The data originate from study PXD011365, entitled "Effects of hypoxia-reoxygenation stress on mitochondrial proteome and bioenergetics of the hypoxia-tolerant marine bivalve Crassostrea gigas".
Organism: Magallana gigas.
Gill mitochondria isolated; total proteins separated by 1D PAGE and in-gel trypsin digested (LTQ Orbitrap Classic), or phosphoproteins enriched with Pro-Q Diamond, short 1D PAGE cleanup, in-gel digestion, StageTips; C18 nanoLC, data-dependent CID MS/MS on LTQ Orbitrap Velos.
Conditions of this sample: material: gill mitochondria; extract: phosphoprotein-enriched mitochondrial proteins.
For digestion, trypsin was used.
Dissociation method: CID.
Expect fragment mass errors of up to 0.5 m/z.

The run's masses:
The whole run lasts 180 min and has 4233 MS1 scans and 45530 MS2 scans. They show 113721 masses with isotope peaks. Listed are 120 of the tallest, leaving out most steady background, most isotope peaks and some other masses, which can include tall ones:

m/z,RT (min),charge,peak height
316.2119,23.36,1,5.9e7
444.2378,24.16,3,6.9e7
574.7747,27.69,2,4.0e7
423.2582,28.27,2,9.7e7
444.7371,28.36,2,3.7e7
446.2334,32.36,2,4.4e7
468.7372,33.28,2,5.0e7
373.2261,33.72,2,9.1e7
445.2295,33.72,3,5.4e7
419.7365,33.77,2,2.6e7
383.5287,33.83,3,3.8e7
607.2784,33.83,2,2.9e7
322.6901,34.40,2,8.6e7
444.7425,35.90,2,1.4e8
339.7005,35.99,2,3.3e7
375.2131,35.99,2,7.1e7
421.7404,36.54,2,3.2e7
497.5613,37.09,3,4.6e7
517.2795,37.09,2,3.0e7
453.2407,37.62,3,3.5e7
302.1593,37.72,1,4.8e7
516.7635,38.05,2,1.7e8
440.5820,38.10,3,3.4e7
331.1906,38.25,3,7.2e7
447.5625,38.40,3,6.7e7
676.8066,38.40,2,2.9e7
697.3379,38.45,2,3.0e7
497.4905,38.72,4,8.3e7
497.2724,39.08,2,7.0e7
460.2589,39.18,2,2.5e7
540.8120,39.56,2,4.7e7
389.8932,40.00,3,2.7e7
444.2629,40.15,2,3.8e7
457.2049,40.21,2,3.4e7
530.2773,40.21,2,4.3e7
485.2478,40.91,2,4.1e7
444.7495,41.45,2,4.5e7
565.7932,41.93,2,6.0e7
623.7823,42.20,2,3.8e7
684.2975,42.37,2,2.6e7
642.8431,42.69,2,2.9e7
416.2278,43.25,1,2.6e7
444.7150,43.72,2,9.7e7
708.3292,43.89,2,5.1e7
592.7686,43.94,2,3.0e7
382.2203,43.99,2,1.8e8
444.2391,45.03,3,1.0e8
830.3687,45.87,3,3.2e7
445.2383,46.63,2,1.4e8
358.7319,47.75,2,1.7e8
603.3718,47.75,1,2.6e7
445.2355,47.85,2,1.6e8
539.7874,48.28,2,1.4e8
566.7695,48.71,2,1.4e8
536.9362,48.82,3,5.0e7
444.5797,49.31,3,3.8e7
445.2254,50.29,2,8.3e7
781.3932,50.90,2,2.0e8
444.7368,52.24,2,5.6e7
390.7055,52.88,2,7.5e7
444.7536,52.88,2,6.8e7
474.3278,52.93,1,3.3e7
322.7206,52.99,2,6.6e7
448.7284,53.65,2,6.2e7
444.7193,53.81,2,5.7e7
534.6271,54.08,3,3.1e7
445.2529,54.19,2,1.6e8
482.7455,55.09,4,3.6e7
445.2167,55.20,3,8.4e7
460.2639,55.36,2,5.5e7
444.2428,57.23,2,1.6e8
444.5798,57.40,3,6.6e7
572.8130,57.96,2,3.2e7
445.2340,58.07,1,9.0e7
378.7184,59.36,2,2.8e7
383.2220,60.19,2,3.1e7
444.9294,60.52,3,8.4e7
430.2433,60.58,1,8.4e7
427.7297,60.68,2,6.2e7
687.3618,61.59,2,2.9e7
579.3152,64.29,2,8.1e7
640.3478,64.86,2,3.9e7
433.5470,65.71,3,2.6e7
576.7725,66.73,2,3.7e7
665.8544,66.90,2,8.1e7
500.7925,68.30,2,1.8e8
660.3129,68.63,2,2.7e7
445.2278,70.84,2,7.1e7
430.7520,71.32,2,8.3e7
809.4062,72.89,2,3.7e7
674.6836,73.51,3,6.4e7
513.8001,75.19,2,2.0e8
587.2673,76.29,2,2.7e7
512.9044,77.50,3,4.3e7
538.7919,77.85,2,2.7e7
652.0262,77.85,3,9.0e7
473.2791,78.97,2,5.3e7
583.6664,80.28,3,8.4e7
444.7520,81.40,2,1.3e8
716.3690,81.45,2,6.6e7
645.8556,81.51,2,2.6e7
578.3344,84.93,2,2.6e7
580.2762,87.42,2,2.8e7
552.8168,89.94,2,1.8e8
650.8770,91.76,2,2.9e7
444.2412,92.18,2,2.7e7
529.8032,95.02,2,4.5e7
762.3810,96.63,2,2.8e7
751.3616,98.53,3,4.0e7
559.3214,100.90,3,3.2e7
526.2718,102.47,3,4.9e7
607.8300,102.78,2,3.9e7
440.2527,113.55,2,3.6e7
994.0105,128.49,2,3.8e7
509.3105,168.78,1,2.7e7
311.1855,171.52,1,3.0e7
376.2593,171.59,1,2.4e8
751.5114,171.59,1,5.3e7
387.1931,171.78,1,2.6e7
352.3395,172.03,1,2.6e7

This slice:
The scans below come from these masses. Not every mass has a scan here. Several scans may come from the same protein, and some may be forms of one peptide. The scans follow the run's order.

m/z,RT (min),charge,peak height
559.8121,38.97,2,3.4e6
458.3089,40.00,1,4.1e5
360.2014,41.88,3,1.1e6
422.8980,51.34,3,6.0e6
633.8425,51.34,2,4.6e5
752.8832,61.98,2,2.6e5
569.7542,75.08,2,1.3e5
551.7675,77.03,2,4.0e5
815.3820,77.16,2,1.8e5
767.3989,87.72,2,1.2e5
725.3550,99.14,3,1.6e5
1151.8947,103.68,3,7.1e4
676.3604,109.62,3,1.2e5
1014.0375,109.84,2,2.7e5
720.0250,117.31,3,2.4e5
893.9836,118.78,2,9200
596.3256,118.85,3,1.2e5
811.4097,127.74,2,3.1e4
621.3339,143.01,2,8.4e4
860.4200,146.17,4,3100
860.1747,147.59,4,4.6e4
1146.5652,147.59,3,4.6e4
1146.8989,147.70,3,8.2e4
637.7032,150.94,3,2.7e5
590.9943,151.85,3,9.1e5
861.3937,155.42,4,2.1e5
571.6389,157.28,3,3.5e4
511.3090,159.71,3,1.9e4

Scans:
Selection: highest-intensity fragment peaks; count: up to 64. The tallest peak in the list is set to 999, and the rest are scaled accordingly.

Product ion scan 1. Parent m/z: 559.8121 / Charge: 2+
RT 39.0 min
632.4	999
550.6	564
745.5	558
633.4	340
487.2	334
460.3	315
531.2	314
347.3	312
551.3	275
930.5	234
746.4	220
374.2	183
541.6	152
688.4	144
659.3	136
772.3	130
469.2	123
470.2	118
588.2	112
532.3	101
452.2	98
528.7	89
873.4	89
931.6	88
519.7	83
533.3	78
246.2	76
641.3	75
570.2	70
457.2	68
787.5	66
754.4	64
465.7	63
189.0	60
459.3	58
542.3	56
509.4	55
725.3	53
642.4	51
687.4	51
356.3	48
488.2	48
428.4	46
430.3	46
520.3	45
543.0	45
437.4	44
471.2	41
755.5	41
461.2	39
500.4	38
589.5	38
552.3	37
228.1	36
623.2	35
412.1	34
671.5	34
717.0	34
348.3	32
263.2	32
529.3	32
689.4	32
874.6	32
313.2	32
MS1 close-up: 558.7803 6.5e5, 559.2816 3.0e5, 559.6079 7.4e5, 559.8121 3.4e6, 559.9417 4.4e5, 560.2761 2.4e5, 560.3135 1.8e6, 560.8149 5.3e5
Top hit: TSGQITAITAR - 99%
Source protein: UDP-glucose:glycoprotein glucosyltransferase 1 (A0A8W8IXA6, Magallana gigas)
Labelled peaks: {"y6": 632.4, "precursor-H2O++": 550.6, "y7": 745.5, "y6 isotope": 633.4, "b5": 487.2, "y4": 460.3, "y5": 531.2, "y3": 347.3, "y9": 930.5, "y7 isotope": 746.4, "b4": 374.2, "b7": 659.3, "b8": 772.3, "b5-H2O": 469.2, "b6": 588.2, "y5 isotope": 532.3, "b9 or y8": 873.4, "y9 isotope": 931.6, "b7-H2O": 641.3, "b6-H2O": 570.2, "b8-H2O": 754.4, "y9++": 465.7, "b2": 189.0, "b4-H2O": 356.3, "b5 isotope": 488.2, "y4 isotope": 461.2}

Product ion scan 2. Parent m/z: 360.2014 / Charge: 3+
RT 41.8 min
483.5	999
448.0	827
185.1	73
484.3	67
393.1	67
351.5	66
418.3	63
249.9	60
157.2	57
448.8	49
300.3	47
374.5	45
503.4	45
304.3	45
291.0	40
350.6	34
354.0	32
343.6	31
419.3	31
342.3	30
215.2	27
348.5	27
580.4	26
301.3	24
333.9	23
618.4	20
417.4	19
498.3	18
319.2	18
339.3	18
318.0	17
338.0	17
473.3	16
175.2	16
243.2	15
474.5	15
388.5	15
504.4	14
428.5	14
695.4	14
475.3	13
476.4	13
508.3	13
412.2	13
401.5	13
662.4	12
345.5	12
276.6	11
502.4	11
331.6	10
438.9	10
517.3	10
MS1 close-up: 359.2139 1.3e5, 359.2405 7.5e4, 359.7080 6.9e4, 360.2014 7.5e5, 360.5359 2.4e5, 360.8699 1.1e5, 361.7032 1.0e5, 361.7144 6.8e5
Top hit: IAAKDYIER - 99%
Source protein: UDP-glucose:glycoprotein glucosyltransferase 1 (A0A8W8IXA6, Magallana gigas)
Labelled peaks: {"y8++": 483.5, "y7++": 448.0, "b2": 185.1, "y2": 304.3, "y4++": 291.0, "y5++": 348.5, "y4": 580.4}

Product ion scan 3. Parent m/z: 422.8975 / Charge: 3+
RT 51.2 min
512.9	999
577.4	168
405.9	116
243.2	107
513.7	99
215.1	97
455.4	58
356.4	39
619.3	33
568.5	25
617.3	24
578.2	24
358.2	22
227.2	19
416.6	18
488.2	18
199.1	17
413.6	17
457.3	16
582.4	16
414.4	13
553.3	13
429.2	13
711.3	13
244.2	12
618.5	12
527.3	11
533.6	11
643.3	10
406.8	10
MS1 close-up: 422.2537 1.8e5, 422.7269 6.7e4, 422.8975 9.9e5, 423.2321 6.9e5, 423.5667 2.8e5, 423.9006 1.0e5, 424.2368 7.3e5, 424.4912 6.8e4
Top hit: LEDVVSAGHLAR - 99%
Source protein: Ubiquinone biosynthesis protein (A0A8W8JCR9, Magallana gigas)
Labelled peaks: {"y10++": 512.9, "y11++": 577.4, "y8++": 405.9, "b2": 243.2, "a2": 215.1, "y9++": 455.4, "y7++": 356.4, "y11-H2O++": 568.5, "b3": 358.2}

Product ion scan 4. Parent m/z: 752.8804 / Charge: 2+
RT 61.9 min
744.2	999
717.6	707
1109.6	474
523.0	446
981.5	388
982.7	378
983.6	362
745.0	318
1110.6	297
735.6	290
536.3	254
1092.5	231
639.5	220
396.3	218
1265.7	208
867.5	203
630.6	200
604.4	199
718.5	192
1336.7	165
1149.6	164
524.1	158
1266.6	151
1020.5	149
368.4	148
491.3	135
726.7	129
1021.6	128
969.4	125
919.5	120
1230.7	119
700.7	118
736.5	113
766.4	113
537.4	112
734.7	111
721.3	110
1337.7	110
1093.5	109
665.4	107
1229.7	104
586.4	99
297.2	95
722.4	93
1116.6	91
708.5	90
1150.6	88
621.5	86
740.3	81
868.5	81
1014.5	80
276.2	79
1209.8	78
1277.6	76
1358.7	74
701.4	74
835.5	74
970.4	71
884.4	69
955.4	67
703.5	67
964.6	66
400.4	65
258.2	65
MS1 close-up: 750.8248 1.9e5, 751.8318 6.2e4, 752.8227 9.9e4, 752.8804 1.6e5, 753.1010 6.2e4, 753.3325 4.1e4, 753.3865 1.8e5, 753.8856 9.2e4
Top hit: NLQETN[Deamidated]TVLSEGAK - 98%
Source protein: Ubiquinone biosynthesis protein (A0A8W8JCR9, Magallana gigas)
Labelled peaks: {"precursor-H2O++": 744.2, "y12++": 639.5, "y6": 604.4, "y11": 1149.6, "y10": 1020.5, "y5": 491.3, "y9": 919.5, "b11": 1230.7, "b5": 586.4, "y11 isotope": 1150.6, "b9": 1014.5, "y12": 1277.6, "b13": 1358.7, "b8-NH3": 884.4, "y7": 703.5, "y3-NH3": 258.2}

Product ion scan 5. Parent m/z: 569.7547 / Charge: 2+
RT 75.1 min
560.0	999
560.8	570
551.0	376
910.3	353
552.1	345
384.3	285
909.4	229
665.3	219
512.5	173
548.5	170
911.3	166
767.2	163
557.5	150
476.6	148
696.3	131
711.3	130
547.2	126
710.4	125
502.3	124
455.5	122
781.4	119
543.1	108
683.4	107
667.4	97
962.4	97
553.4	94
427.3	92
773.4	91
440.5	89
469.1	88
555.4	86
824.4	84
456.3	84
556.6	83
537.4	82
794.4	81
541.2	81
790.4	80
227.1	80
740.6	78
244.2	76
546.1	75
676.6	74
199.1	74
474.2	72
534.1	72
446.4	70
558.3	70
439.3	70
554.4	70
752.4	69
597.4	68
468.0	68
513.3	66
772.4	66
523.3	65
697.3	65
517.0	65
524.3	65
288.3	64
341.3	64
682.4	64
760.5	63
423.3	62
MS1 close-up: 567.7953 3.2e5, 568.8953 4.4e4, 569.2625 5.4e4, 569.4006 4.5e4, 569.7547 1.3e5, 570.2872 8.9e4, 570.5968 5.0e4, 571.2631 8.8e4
Top hit: DNDEYDVLR - 99%
Source protein: UDP-glucose:glycoprotein glucosyltransferase 1 (A0A8W8IXA6, Magallana gigas)
Labelled peaks: {"y7": 909.4, "y5": 665.3, "y8++": 512.5, "y4": 502.3, "y7++": 455.5, "y6": 794.4, "b4": 474.2, "y2": 288.3}

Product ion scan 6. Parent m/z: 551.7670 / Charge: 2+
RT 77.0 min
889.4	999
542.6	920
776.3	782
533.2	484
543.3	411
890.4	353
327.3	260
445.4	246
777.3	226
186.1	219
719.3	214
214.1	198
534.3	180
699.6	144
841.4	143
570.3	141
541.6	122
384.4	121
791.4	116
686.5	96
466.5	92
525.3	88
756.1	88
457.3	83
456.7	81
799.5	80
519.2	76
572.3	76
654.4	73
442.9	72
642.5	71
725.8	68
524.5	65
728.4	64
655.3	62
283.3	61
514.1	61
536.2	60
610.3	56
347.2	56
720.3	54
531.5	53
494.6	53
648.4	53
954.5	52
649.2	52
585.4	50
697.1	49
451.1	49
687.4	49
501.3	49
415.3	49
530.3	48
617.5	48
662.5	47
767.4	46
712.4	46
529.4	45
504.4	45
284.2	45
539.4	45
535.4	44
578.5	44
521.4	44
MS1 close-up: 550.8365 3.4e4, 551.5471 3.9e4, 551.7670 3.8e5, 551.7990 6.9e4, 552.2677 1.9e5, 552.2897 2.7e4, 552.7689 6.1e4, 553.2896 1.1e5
Top hit: NVLGWGEGDR - 99%
Source protein: UDP-glucose:glycoprotein glucosyltransferase 1 (A0A8W8IXA6, Magallana gigas)
Labelled peaks: {"y8": 889.4, "precursor-H2O++": 542.6, "y7": 776.3, "y5": 533.2, "y8 isotope": 890.4, "b3": 327.3, "y8++": 445.4, "y7 isotope": 777.3, "a2": 186.1, "y6": 719.3, "b2": 214.1, "y5 isotope": 534.3, "b5": 570.3, "b4": 384.4, "a7": 728.4, "b6-NH3": 610.3, "y3": 347.2, "y6 isotope": 720.3}

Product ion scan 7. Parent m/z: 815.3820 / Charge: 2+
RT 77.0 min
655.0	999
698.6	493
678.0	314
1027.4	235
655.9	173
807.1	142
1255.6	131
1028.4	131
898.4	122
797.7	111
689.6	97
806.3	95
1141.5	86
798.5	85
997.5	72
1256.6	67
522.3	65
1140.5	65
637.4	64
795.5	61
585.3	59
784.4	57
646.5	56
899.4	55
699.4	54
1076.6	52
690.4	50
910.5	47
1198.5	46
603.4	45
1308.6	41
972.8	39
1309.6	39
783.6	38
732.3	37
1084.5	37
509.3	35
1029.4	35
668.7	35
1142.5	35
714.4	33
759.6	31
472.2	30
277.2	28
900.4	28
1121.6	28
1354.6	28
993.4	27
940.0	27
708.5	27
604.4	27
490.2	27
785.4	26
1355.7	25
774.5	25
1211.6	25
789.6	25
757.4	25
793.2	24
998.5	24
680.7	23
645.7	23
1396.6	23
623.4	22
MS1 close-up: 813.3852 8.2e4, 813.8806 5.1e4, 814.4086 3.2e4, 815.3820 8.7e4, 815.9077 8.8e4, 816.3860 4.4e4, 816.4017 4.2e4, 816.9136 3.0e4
Top hit: SFSPAIENFQQM[Oxidation]SK - 99%
Source protein: UDP-glucose:glycoprotein glucosyltransferase 1 (A0A8W8IXA6, Magallana gigas)
Labelled peaks: {"y11++": 655.0, "y12++": 698.6, "y8": 1027.4, "y8 isotope": 1028.4, "y7": 898.4, "y12-H2O++": 689.6, "precursor-H2O++": 806.3, "y9": 1140.5, "y5": 637.4, "b6-H2O": 585.3, "y6": 784.4, "y7 isotope": 899.4, "b6": 603.4, "y11": 1308.6, "y11 isotope": 1309.6, "b7": 732.3, "y4": 509.3, "b7-H2O": 714.4, "b5-H2O": 472.2, "b10": 1121.6, "b9": 993.4, "b5": 490.2, "y6 isotope": 785.4, "y10": 1211.6, "b12": 1396.6}

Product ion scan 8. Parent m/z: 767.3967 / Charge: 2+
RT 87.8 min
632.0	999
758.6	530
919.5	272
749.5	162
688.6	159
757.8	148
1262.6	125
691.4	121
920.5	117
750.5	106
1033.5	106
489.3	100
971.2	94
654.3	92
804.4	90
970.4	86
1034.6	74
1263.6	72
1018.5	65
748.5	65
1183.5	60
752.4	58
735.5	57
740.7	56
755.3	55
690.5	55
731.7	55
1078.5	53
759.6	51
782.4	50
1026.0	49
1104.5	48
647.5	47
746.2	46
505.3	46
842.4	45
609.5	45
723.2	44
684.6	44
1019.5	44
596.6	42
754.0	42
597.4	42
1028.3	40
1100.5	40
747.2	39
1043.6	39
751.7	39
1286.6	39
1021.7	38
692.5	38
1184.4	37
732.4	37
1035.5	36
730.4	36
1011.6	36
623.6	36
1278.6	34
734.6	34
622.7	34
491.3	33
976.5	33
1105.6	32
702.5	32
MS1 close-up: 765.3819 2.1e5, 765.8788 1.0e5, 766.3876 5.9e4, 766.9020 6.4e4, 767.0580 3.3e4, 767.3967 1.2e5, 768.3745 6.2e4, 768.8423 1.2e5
Top hit: ASLPFVHQYGWTK - 99%
Source protein: Ubiquinone biosynthesis protein (A0A8W8JCR9, Magallana gigas)
Labelled peaks: {"y10++": 632.0, "precursor-H2O++": 758.6, "y7": 919.5, "y11++": 688.6, "y10": 1262.6, "y7 isotope": 920.5, "y5": 654.3, "y10 isotope": 1263.6, "y8": 1018.5, "b7": 752.4, "y6": 782.4, "y8 isotope": 1019.5, "b10": 1100.5, "b9": 1043.6, "b11": 1286.6, "y4": 491.3}

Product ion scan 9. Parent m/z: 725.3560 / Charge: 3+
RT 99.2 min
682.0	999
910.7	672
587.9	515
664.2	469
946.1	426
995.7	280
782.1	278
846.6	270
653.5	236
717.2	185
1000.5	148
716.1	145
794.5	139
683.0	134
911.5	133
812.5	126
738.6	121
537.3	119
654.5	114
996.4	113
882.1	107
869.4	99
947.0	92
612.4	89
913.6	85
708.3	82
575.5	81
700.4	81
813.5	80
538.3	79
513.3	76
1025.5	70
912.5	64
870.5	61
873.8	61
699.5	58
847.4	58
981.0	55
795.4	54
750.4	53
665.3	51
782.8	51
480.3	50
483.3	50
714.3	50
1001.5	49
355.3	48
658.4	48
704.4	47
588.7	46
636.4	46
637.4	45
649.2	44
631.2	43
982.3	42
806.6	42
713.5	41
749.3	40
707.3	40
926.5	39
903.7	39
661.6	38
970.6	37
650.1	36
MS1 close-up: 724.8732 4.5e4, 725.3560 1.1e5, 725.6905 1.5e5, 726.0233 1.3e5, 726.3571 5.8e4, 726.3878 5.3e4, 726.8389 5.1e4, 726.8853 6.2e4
Top hit: AIVAGAESLGMPSMVHGM[Oxidation]FPR - 55% or AIVAGAESLGMPSM[Oxidation]VHGMFPR - 45%
Too few site-determining ions to place the modification firmly.
Source protein: Ubiquinone biosynthesis protein (A0A8W8JCR9, Magallana gigas)
Labelled peaks (first sequence): {"y12++": 682.0, "y17++": 910.7, "y10++": 587.9, "y19+++": 664.2, "y18++": 946.1, "y19++": 995.7, "y14++": 782.1, "y15++": 846.6, "y11++": 653.5, "b11 or b20++": 1000.5, "b9-H2O": 794.5, "b9": 812.5, "y13++": 738.6, "y16++": 882.1, "b10": 869.4, "b7": 612.4, "b15++": 708.3, "b9 isotope": 813.5, "b10 isotope": 870.5, "b8": 699.5, "b9-H2O isotope": 795.4, "b6": 483.3, "b4": 355.3}

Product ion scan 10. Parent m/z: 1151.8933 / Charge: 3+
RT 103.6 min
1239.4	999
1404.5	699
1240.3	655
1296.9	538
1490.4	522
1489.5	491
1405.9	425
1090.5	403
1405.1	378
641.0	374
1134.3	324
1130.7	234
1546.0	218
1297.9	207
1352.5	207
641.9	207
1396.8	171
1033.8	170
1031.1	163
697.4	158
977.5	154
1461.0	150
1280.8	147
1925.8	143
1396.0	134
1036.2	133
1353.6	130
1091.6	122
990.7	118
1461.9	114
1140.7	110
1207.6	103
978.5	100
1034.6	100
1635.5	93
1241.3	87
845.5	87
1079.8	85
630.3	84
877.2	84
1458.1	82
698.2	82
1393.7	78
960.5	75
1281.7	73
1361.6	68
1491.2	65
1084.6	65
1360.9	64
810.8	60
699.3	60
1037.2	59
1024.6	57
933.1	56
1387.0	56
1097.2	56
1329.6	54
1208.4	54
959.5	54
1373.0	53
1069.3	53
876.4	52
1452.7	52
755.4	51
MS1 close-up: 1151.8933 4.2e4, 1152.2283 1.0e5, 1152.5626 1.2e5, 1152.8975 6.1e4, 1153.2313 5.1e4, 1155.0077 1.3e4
Top hit: GQYQGLSQDPNSLSNLDQDLPNNM[Oxidation]IHQVAIK - 90%
Source protein: UDP-glucose:glycoprotein glucosyltransferase 1 (A0A8W8IXA6, Magallana gigas)
Labelled peaks: {"y22++": 1239.4, "y25++": 1404.5, "y23++": 1296.9, "y27++": 1489.5, "y19++ or y29+++": 1090.5, "y11++": 641.0, "y18++": 1033.8, "b19++": 1031.1, "y12++": 697.4, "b9": 977.5, "y26++": 1461.0, "y11": 1280.8, "y28+++": 1036.2, "b9 isotope": 978.5, "b8-NH3": 845.5, "b6-NH3": 630.3, "y12": 1393.7, "b9-NH3": 960.5, "y11 isotope": 1281.7, "y24++": 1360.9, "y18-H2O++": 1024.6, "y16++": 933.1, "b9-H2O": 959.5, "y9": 1069.3, "y15++": 876.4}

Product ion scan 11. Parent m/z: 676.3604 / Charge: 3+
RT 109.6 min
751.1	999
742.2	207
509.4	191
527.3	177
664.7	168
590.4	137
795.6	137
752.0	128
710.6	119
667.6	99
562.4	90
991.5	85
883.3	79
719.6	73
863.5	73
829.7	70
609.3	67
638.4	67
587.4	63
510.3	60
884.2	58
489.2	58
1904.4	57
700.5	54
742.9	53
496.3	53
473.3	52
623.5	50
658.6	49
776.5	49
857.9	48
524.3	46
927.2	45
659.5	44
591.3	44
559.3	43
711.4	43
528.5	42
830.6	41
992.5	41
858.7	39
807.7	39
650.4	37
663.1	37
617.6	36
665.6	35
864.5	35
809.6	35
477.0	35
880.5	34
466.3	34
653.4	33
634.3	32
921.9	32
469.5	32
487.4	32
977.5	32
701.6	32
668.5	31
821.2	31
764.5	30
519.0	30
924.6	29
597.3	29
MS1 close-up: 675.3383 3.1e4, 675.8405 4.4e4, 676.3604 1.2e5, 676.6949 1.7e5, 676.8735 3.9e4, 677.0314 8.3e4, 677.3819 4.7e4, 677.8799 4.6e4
Top hit: AIQTLPQNAVQSWTNLSR - 99%
Source protein: Ubiquinone biosynthesis protein (A0A8W8JCR9, Magallana gigas)
Labelled peaks: {"y13++": 751.1, "y13-H2O++": 742.2, "b5-H2O": 509.4, "b5": 527.3, "y5": 590.4, "b13-H2O++": 710.6, "y8": 991.5, "b13++": 719.6, "y7": 863.5, "y11++": 638.4, "y4": 489.2, "y8++": 496.3, "y6": 776.5, "y15++": 857.9, "b17++": 927.2, "y5 isotope": 591.3, "b5 isotope": 528.5, "y8 isotope": 992.5, "y7 isotope": 864.5, "y16++": 921.9, "b9++": 469.5, "b10++": 519.0}

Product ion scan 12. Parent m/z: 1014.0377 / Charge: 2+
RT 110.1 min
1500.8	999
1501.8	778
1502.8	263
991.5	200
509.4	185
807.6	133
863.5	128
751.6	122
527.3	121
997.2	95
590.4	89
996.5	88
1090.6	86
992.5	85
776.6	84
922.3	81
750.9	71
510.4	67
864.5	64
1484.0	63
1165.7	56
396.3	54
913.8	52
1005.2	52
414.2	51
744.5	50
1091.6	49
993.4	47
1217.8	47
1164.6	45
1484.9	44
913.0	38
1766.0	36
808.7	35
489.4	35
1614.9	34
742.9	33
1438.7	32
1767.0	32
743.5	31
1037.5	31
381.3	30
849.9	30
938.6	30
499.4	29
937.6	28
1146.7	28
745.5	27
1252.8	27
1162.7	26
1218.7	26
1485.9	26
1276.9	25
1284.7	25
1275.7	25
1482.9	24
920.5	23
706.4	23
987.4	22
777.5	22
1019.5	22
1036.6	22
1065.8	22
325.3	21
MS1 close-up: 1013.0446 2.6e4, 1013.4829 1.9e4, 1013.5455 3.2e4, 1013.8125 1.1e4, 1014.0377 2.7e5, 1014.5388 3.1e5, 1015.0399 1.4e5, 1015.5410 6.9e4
Same neutral mass as scan 11, in a different charge state and at about the same time. Recurring here: that scan's b5, y4, y5, y6, y7, y8, y13++ and y16++.
Top hit: AIQTLPQNAVQSWTNLSR - 99%
Source protein: Ubiquinone biosynthesis protein (A0A8W8JCR9, Magallana gigas)
Labelled peaks: {"y13": 1500.8, "y13 isotope": 1501.8, "y8": 991.5, "b5-H2O": 509.4, "y14++": 807.6, "y7": 863.5, "b5": 527.3, "y5": 590.4, "y9": 1090.6, "y8 isotope": 992.5, "y6": 776.6, "y16++": 922.3, "y13++": 750.9, "y7 isotope": 864.5, "b4-H2O": 396.3, "precursor-H2O++": 1005.2, "b4": 414.2, "y9 isotope": 1091.6, "b11": 1164.6, "b16": 1766.0, "y4": 489.4, "b16 isotope": 1767.0, "a5": 499.4, "b9": 937.6, "b11-H2O": 1146.7, "y11": 1275.7, "y13-H2O": 1482.9, "b9-NH3": 920.5, "y6 isotope": 777.5, "b10-NH3": 1019.5, "b10": 1036.6}

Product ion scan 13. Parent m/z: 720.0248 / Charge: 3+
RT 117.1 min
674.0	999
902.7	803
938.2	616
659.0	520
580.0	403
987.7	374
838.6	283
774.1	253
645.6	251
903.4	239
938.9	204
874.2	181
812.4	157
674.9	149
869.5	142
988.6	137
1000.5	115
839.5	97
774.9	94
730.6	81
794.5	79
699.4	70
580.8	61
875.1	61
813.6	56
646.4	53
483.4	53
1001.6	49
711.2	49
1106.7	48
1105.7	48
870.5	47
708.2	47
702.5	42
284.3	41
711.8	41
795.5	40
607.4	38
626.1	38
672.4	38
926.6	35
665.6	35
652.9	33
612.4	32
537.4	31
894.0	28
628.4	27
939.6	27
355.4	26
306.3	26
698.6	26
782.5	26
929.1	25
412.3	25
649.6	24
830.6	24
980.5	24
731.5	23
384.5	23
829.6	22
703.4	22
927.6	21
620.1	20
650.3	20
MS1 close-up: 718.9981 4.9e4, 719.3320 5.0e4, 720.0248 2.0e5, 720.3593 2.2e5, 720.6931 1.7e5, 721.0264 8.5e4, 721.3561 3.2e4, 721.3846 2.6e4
Top hit: AIVAGAESLGMPSMVHGMFPR - 99%
Source protein: Ubiquinone biosynthesis protein (A0A8W8JCR9, Magallana gigas)
Labelled peaks: {"y12++": 674.0, "y17++": 902.7, "y18++": 938.2, "y10++": 580.0, "y19++": 987.7, "y15++": 838.6, "y14++": 774.1, "y11++": 645.6, "y16++": 874.2, "b9": 812.4, "b10": 869.5, "b11": 1000.5, "y13++": 730.6, "b9-H2O": 794.5, "b8": 699.4, "b9 isotope": 813.6, "b6": 483.4, "b11 isotope": 1001.6, "b3": 284.3, "b9-H2O isotope": 795.5, "y5": 607.4, "b7": 612.4, "b4": 355.4, "b5": 412.3}

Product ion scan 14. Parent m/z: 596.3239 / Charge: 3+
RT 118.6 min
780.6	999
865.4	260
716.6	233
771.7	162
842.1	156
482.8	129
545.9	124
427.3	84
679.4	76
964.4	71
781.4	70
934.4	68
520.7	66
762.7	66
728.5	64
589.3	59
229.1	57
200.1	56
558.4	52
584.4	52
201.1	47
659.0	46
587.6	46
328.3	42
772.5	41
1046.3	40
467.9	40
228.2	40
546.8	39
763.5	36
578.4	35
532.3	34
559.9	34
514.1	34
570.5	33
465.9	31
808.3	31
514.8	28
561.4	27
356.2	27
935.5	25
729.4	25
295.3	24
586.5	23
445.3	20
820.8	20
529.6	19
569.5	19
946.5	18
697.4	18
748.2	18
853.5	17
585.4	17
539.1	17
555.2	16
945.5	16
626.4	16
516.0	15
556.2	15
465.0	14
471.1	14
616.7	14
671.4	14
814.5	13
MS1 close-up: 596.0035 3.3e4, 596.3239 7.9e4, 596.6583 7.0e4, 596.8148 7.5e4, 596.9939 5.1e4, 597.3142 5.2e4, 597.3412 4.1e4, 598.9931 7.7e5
Top hit: NIQDLLRPTFPGM[Oxidation]LR - 98%
Source protein: UDP-glucose:glycoprotein glucosyltransferase 1 (A0A8W8IXA6, Magallana gigas)
Labelled peaks: {"y13++": 780.6, "y12++": 716.6, "y13-H2O++": 771.7, "y9++": 545.9, "b7++": 427.3, "b6-H2O": 679.4, "y8": 934.4, "y5": 589.3, "a2": 200.1, "b5": 584.4, "y11++": 659.0, "a3": 328.3, "y8++": 467.9, "b2": 228.2, "b3": 356.2, "y8 isotope": 935.5, "b7": 853.5, "b5 isotope": 585.4}

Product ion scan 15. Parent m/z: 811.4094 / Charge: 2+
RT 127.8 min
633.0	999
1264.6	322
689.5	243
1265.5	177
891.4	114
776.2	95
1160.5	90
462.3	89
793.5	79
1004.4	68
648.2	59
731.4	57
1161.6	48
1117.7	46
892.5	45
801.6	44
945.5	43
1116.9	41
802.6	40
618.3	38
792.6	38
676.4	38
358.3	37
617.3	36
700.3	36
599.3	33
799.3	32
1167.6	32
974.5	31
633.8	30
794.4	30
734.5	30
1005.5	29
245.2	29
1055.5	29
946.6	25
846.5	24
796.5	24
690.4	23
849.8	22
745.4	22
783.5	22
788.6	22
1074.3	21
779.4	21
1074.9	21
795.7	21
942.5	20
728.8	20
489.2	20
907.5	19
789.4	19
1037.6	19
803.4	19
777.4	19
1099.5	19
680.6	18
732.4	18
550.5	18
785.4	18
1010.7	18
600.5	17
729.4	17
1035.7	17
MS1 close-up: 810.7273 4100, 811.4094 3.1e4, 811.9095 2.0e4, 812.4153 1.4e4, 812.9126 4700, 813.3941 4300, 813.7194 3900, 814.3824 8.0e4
Top hit: MIIPYIDKWPQAM[Oxidation] - 99%
Source protein: Ubiquinone biosynthesis protein (A0A8W8JCR9, Magallana gigas)
Labelled peaks: {"y10++": 633.0, "y10": 1264.6, "y11++": 689.5, "y10 isotope": 1265.5, "y7": 891.4, "y6": 776.2, "b9": 1160.5, "y4": 462.3, "y8": 1004.4, "y5": 648.2, "b6": 731.4, "b9 isotope": 1161.6, "y7 isotope": 892.5, "b5": 618.3, "b3": 358.3, "y9": 1167.6, "b8": 974.5, "y8 isotope": 1005.5, "b2": 245.2, "b7": 846.5, "y6 isotope": 777.4, "b6 isotope": 732.4}

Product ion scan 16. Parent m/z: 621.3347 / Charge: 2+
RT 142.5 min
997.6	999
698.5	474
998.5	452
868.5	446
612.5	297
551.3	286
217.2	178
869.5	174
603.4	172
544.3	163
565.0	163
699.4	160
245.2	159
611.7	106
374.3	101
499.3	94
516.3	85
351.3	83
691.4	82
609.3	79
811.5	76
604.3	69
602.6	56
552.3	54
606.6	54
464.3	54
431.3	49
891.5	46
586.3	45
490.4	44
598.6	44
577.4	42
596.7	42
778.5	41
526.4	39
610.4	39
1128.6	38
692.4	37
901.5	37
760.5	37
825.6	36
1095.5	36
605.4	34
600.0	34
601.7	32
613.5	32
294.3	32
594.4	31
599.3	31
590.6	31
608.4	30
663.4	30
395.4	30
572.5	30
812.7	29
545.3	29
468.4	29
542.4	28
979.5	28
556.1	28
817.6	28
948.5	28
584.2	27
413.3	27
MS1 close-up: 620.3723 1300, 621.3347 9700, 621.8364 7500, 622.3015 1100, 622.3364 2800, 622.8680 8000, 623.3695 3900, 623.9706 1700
Top hit: LMEGLFSLGFK - 99%
Source protein: UDP-glucose:glycoprotein glucosyltransferase 1 (A0A8W8IXA6, Magallana gigas)
Labelled peaks: {"y9": 997.6, "y6": 698.5, "y9 isotope": 998.5, "y8": 868.5, "precursor-H2O++": 612.5, "y5": 551.3, "a2": 217.2, "y8 isotope": 869.5, "b5": 544.3, "y10++": 565.0, "y6 isotope": 699.4, "b2": 245.2, "b3": 374.3, "y9++": 499.3, "a5": 516.3, "y3": 351.3, "b6": 691.4, "y7": 811.5, "y5 isotope": 552.3, "y4": 464.3, "b4": 431.3, "b8": 891.5, "b7": 778.5, "b5-H2O": 526.4, "y10": 1128.6, "b6 isotope": 692.4, "b10": 1095.5, "y2": 294.3, "a6": 663.4, "y7 isotope": 812.7, "b5 isotope": 545.3, "y9-H2O": 979.5, "b9": 948.5, "b4-H2O": 413.3}

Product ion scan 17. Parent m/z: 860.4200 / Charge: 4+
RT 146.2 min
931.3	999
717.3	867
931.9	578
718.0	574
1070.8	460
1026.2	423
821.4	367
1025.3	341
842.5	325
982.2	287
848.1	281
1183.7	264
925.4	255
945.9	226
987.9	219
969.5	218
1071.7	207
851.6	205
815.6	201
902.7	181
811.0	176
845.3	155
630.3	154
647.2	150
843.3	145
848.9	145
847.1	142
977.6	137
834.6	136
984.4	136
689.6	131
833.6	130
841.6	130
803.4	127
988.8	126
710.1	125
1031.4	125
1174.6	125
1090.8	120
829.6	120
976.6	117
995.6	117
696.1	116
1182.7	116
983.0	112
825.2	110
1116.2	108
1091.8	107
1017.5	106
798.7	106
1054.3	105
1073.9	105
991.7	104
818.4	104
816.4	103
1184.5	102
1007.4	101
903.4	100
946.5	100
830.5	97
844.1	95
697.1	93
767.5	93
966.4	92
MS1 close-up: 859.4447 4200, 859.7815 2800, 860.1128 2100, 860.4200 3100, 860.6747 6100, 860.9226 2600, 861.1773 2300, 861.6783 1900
Top hit: GQYQGLSQDPNSLSN[Deamidated]LDQDLPNNMIHQVAIK - 25% or GQYQGLSQDPNSLSNLDQDLPNN[Deamidated]MIHQVAIK - 15% or GQYQGLSQDPNSLSNLDQDLPN[Deamidated]NMIHQVAIK - 15% or GQYQGLSQDPNSLSNLDQ[Deamidated]DLPNNMIHQVAIK - 10%
Too few site-determining ions to place the modification firmly.
Source protein: UDP-glucose:glycoprotein glucosyltransferase 1 (A0A8W8IXA6, Magallana gigas), if the peptide is right
Labelled peaks (first sequence): {"b7-NH3": 717.3, "y18++": 1026.2, "y22+++": 821.4, "b6": 647.2, "b9": 977.6}

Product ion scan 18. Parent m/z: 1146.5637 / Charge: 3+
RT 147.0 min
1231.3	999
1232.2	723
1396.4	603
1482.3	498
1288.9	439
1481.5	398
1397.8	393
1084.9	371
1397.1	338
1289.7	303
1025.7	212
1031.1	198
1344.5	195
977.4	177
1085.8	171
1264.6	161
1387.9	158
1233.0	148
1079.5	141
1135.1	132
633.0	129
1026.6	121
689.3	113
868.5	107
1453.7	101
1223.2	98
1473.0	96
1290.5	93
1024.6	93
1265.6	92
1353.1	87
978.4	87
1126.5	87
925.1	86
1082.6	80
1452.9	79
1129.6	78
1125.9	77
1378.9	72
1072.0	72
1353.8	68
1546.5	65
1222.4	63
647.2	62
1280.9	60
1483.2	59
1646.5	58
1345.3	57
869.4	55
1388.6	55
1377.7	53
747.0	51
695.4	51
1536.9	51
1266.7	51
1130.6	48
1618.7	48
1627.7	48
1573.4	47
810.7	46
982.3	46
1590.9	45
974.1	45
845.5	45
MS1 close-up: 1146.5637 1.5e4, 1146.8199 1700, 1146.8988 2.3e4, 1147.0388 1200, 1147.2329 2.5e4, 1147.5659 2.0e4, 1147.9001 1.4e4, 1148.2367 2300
Against scan 10, the neutral mass is about 15.99 Da lighter. Recurring here: scan 10's b9 and b19++. Shifted by that mass, divided by the ion's charge: scan 10's y11 to 1264.6, y11++ to 633.0, y12 to 1377.7, y12++ to 689.3, y15++ to 868.5.
Top hit: GQYQGLSQDPNSLSNLDQDLPNNMIHQVAIK - 99%
Source protein: UDP-glucose:glycoprotein glucosyltransferase 1 (A0A8W8IXA6, Magallana gigas)
Labelled peaks: {"y22++": 1231.3, "y25++": 1396.4, "y23++": 1288.9, "y27++": 1481.5, "y29+++": 1084.9, "y18++": 1025.7, "b19++": 1031.1, "b9": 977.4, "y11": 1264.6, "y11++": 633.0, "y12++": 689.3, "y15++": 868.5, "y11 isotope": 1265.6, "y24++": 1353.1, "b9 isotope": 978.4, "y16++": 925.1, "y19++": 1082.6, "y26++": 1452.9, "y20++": 1125.9, "b6": 647.2, "b30++": 1646.5, "y12": 1377.7, "y13++": 747.0, "y6": 695.4, "b8-NH3": 845.5}

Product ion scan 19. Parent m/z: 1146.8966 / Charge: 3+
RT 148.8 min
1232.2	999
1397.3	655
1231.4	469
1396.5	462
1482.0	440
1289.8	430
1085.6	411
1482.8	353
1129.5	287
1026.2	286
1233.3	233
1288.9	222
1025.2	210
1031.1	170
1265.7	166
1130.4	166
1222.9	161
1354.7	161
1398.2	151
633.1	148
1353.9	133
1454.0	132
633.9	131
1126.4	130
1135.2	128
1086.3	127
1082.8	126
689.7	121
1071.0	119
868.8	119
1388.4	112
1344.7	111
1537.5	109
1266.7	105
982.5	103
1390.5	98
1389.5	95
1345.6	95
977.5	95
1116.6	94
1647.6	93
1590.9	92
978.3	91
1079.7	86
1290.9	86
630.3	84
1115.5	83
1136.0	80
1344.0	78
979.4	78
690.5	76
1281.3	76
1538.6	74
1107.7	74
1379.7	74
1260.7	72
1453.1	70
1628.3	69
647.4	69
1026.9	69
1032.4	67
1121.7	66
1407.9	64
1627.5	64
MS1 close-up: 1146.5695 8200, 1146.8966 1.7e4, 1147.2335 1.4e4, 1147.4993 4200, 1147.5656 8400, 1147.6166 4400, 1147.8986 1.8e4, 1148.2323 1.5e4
Top hit: GQYQGLSQDPNSLSNLDQDLPNN[Deamidated]MIHQVAIK - 35% or GQYQGLSQDPNSLSNLDQDLPN[Deamidated]NMIHQVAIK - 35% or GQYQGLSQDPNSLSNLDQDLPNNMIHQ[Deamidated]VAIK - 15%
Too few site-determining ions to place the modification firmly.
Source protein: UDP-glucose:glycoprotein glucosyltransferase 1 (A0A8W8IXA6, Magallana gigas)
Labelled peaks (first sequence): {"y22++": 1231.4, "y25++": 1396.5, "y27++": 1482.0, "y29+++": 1085.6, "y18++": 1026.2, "y23++": 1288.9, "b19++ or y28+++": 1031.1, "y11": 1265.7, "y20++": 1126.4, "y19++": 1082.8, "y15++": 868.8, "y11 isotope": 1266.7, "b9": 977.5, "b6-NH3": 630.3, "y26++": 1453.1, "b6": 647.4, "y29++": 1627.5}

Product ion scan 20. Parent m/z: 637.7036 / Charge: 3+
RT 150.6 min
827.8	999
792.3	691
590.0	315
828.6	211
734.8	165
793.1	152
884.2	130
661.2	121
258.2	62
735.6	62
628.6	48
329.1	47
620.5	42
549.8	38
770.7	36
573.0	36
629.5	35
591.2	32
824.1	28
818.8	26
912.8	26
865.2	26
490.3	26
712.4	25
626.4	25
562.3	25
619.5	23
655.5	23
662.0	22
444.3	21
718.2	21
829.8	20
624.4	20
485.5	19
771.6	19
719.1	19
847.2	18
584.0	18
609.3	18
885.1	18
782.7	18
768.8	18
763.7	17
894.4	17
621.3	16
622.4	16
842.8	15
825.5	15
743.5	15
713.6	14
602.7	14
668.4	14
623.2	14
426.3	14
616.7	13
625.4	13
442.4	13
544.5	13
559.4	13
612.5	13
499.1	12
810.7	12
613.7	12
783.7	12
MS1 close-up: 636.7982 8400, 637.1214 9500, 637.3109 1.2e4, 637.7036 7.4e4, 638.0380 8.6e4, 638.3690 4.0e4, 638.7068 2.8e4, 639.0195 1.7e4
Top hit: SGLADFPQVLLN[Deamidated]GIPLKK - 95%
Source protein: UDP-glucose:glycoprotein glucosyltransferase 1 (A0A8W8IXA6, Magallana gigas)
Labelled peaks: {"y15++": 827.8, "y14++": 792.3, "y16+++": 590.0, "y13++": 734.8, "y16++": 884.2, "y12++": 661.2, "b4": 329.1, "y7": 770.7, "b6": 591.2, "y17++": 912.8, "y6": 655.5, "b5": 444.3, "y7 isotope": 771.6}

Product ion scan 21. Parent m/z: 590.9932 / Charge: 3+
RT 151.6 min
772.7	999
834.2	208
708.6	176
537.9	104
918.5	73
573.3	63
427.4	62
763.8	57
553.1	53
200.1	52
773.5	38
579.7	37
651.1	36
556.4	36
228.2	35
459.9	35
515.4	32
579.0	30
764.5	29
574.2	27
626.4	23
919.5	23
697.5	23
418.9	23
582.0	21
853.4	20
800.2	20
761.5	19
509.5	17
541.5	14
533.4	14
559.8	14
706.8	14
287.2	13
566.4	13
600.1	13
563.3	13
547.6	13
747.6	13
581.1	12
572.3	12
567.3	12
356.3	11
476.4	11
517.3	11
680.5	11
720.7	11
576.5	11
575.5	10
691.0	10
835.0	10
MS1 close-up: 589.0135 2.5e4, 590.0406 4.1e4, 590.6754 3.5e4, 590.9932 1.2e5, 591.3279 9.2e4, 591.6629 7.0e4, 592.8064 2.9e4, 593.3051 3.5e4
Compared with scan 14, the neutral mass is about 15.99 Da lighter. Shared peaks include scan 14's b2, b7 and b7++. Moved by the same mass, divided by the ion's charge: scan 14's y5 to 573.3, y8 to 918.5, y8++ to 459.9, y9++ to 537.9, y11++ to 651.1.
Top hit: NIQDLLRPTFPGMLR - 99%
Source protein: UDP-glucose:glycoprotein glucosyltransferase 1 (A0A8W8IXA6, Magallana gigas)
Labelled peaks: {"y13++": 772.7, "y12++": 708.6, "y9++": 537.9, "y8": 918.5, "y5": 573.3, "b7++": 427.4, "a2": 200.1, "y11++": 651.1, "b2": 228.2, "y8++": 459.9, "y5 isotope": 574.2, "y8 isotope": 919.5, "b6": 697.5, "b7": 853.4}

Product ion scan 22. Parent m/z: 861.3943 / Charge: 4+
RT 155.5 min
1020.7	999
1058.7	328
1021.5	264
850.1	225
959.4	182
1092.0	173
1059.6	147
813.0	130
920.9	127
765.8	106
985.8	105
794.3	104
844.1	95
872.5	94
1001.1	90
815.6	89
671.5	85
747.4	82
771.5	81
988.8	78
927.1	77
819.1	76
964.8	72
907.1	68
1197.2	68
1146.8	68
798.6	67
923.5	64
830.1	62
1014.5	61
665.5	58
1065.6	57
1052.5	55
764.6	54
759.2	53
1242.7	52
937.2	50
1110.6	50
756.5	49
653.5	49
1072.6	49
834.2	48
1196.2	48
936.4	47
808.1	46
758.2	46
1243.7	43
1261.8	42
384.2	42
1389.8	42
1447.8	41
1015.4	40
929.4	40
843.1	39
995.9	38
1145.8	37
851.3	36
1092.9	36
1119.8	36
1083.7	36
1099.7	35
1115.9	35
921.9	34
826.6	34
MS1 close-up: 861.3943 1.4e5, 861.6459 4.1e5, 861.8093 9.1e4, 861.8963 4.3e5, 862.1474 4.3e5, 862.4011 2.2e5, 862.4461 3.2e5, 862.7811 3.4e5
Top hit: unidentified

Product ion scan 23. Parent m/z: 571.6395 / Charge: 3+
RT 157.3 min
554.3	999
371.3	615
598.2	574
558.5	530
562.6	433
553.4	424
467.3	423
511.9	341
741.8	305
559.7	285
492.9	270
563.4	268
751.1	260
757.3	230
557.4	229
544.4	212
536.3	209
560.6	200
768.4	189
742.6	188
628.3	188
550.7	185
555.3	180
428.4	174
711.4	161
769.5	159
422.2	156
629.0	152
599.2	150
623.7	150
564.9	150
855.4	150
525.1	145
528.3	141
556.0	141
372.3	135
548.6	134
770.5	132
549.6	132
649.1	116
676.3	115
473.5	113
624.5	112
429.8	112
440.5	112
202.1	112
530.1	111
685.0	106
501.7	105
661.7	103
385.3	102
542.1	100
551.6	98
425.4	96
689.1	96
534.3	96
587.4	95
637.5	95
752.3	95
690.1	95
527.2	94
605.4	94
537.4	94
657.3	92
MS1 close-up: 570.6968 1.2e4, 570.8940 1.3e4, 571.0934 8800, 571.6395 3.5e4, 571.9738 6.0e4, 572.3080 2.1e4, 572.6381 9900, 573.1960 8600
Top hit: VLNIFSLASGLMYER - 99%
Source protein: UDP-glucose:glycoprotein glucosyltransferase 1 (A0A8W8IXA6, Magallana gigas)
Labelled peaks: {"y4": 598.2, "b11++": 558.5, "y3": 467.3, "y13++": 751.1, "y6": 768.4, "y7++": 428.4, "y5": 711.4, "y4 isotope": 599.2, "y7": 855.4, "b9++": 473.5, "b8++": 429.8, "b5": 587.4, "y11++": 637.5}

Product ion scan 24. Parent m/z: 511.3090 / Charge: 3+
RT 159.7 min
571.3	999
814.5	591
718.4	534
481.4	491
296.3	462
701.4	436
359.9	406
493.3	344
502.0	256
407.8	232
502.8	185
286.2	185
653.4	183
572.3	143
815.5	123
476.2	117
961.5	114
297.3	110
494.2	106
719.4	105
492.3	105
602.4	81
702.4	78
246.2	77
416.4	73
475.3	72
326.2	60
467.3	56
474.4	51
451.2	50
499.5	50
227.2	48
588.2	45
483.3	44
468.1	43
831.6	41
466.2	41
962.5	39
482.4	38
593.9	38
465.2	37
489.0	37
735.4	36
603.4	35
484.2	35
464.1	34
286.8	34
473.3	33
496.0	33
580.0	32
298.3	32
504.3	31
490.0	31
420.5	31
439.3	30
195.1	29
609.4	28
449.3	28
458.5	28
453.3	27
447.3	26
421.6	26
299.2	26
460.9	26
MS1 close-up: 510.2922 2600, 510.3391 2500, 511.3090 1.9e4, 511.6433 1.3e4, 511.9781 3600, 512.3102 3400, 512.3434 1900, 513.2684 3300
Top hit: ILFLDVLFPLDVK - 99%
Source protein: UDP-glucose:glycoprotein glucosyltransferase 1 (A0A8W8IXA6, Magallana gigas)
Labelled peaks: {"y5": 571.3, "b7": 814.5, "y6": 718.4, "b8++": 481.4, "b6": 701.4, "y6++": 359.9, "b7++": 407.8, "y5++": 286.2, "y11++": 653.4, "y5 isotope": 572.3, "b7 isotope": 815.5, "b8": 961.5, "y6 isotope": 719.4, "b5": 602.4, "b6 isotope": 702.4, "y2": 246.2, "y7++": 416.4, "y4": 474.4, "b2": 227.2, "y7": 831.6, "b8 isotope": 962.5, "b5 isotope": 603.4, "y10++": 580.0}

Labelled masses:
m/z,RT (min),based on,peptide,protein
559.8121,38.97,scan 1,TSGQITAITAR,UDP-glucose:glycoprotein glucosyltransferase 1 (A0A8W8IXA6)
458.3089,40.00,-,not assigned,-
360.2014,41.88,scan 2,IAAKDYIER,UDP-glucose:glycoprotein glucosyltransferase 1 (A0A8W8IXA6)
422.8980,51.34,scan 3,LEDVVSAGHLAR,Ubiquinone biosynthesis protein (A0A8W8JCR9)
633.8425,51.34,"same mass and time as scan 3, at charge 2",LEDVVSAGHLAR,Ubiquinone biosynthesis protein (A0A8W8JCR9)
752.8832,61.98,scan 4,NLQETN[Deamidated]TVLSEGAK,Ubiquinone biosynthesis protein (A0A8W8JCR9)
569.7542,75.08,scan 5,DNDEYDVLR,UDP-glucose:glycoprotein glucosyltransferase 1 (A0A8W8IXA6)
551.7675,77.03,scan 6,NVLGWGEGDR,UDP-glucose:glycoprotein glucosyltransferase 1 (A0A8W8IXA6)
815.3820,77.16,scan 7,SFSPAIENFQQM[Oxidation]SK,UDP-glucose:glycoprotein glucosyltransferase 1 (A0A8W8IXA6)
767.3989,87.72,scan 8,ASLPFVHQYGWTK,Ubiquinone biosynthesis protein (A0A8W8JCR9)
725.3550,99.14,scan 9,AIVAGAESLGMPSMVHGM[Oxidation]FPR (site uncertain),Ubiquinone biosynthesis protein (A0A8W8JCR9)
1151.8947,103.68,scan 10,GQYQGLSQDPNSLSNLDQDLPNNM[Oxidation]IHQVAIK,UDP-glucose:glycoprotein glucosyltransferase 1 (A0A8W8IXA6)
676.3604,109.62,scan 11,AIQTLPQNAVQSWTNLSR,Ubiquinone biosynthesis protein (A0A8W8JCR9)
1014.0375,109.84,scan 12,AIQTLPQNAVQSWTNLSR,Ubiquinone biosynthesis protein (A0A8W8JCR9)
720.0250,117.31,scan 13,AIVAGAESLGMPSMVHGMFPR,Ubiquinone biosynthesis protein (A0A8W8JCR9)
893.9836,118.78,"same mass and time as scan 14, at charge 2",NIQDLLRPTFPGM[Oxidation]LR,UDP-glucose:glycoprotein glucosyltransferase 1 (A0A8W8IXA6)
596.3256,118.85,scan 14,NIQDLLRPTFPGM[Oxidation]LR,UDP-glucose:glycoprotein glucosyltransferase 1 (A0A8W8IXA6)
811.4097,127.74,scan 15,MIIPYIDKWPQAM[Oxidation],Ubiquinone biosynthesis protein (A0A8W8JCR9)
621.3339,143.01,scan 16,LMEGLFSLGFK,UDP-glucose:glycoprotein glucosyltransferase 1 (A0A8W8IXA6)
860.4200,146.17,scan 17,GQYQGLSQDPNSLSN[Deamidated]LDQDLPNNMIHQVAIK (only a guess),"UDP-glucose:glycoprotein glucosyltransferase 1 (A0A8W8IXA6), if the peptide is right"
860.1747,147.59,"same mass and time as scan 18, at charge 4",GQYQGLSQDPNSLSNLDQDLPNNMIHQVAIK,UDP-glucose:glycoprotein glucosyltransferase 1 (A0A8W8IXA6)
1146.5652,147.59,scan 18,GQYQGLSQDPNSLSNLDQDLPNNMIHQVAIK,UDP-glucose:glycoprotein glucosyltransferase 1 (A0A8W8IXA6)
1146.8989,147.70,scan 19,GQYQGLSQDPNSLSNLDQDLPNN[Deamidated]MIHQVAIK (site uncertain),UDP-glucose:glycoprotein glucosyltransferase 1 (A0A8W8IXA6)
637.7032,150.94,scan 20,SGLADFPQVLLN[Deamidated]GIPLKK,UDP-glucose:glycoprotein glucosyltransferase 1 (A0A8W8IXA6)
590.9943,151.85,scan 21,NIQDLLRPTFPGMLR,UDP-glucose:glycoprotein glucosyltransferase 1 (A0A8W8IXA6)
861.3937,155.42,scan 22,not assigned,-
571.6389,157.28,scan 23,VLNIFSLASGLMYER,UDP-glucose:glycoprotein glucosyltransferase 1 (A0A8W8IXA6)
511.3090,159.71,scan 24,ILFLDVLFPLDVK,UDP-glucose:glycoprotein glucosyltransferase 1 (A0A8W8IXA6)

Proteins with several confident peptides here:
- Scans 1, 2, 5, 6, 7, 10, 14, 16, 18, 19, 20, 21, 23 and 24: 11 peptides of UDP-glucose:glycoprotein glucosyltransferase 1 (A0A8W8IXA6, Magallana gigas). These scans cover residues 116-129, 410-420, 466-480, 598-633, 716-726, 863-872, 1229-1243, 1314-1326 and 1410-1440 of its 1532 residues. Scan 17 may belong here too.
- Scans 3, 4, 8, 9, 11, 12, 13 and 15: 6 peptides of Ubiquinone biosynthesis protein (A0A8W8JCR9, Magallana gigas). These scans cover residues 109-121, 123-143, 194-224 and 279-304 of its 319 residues.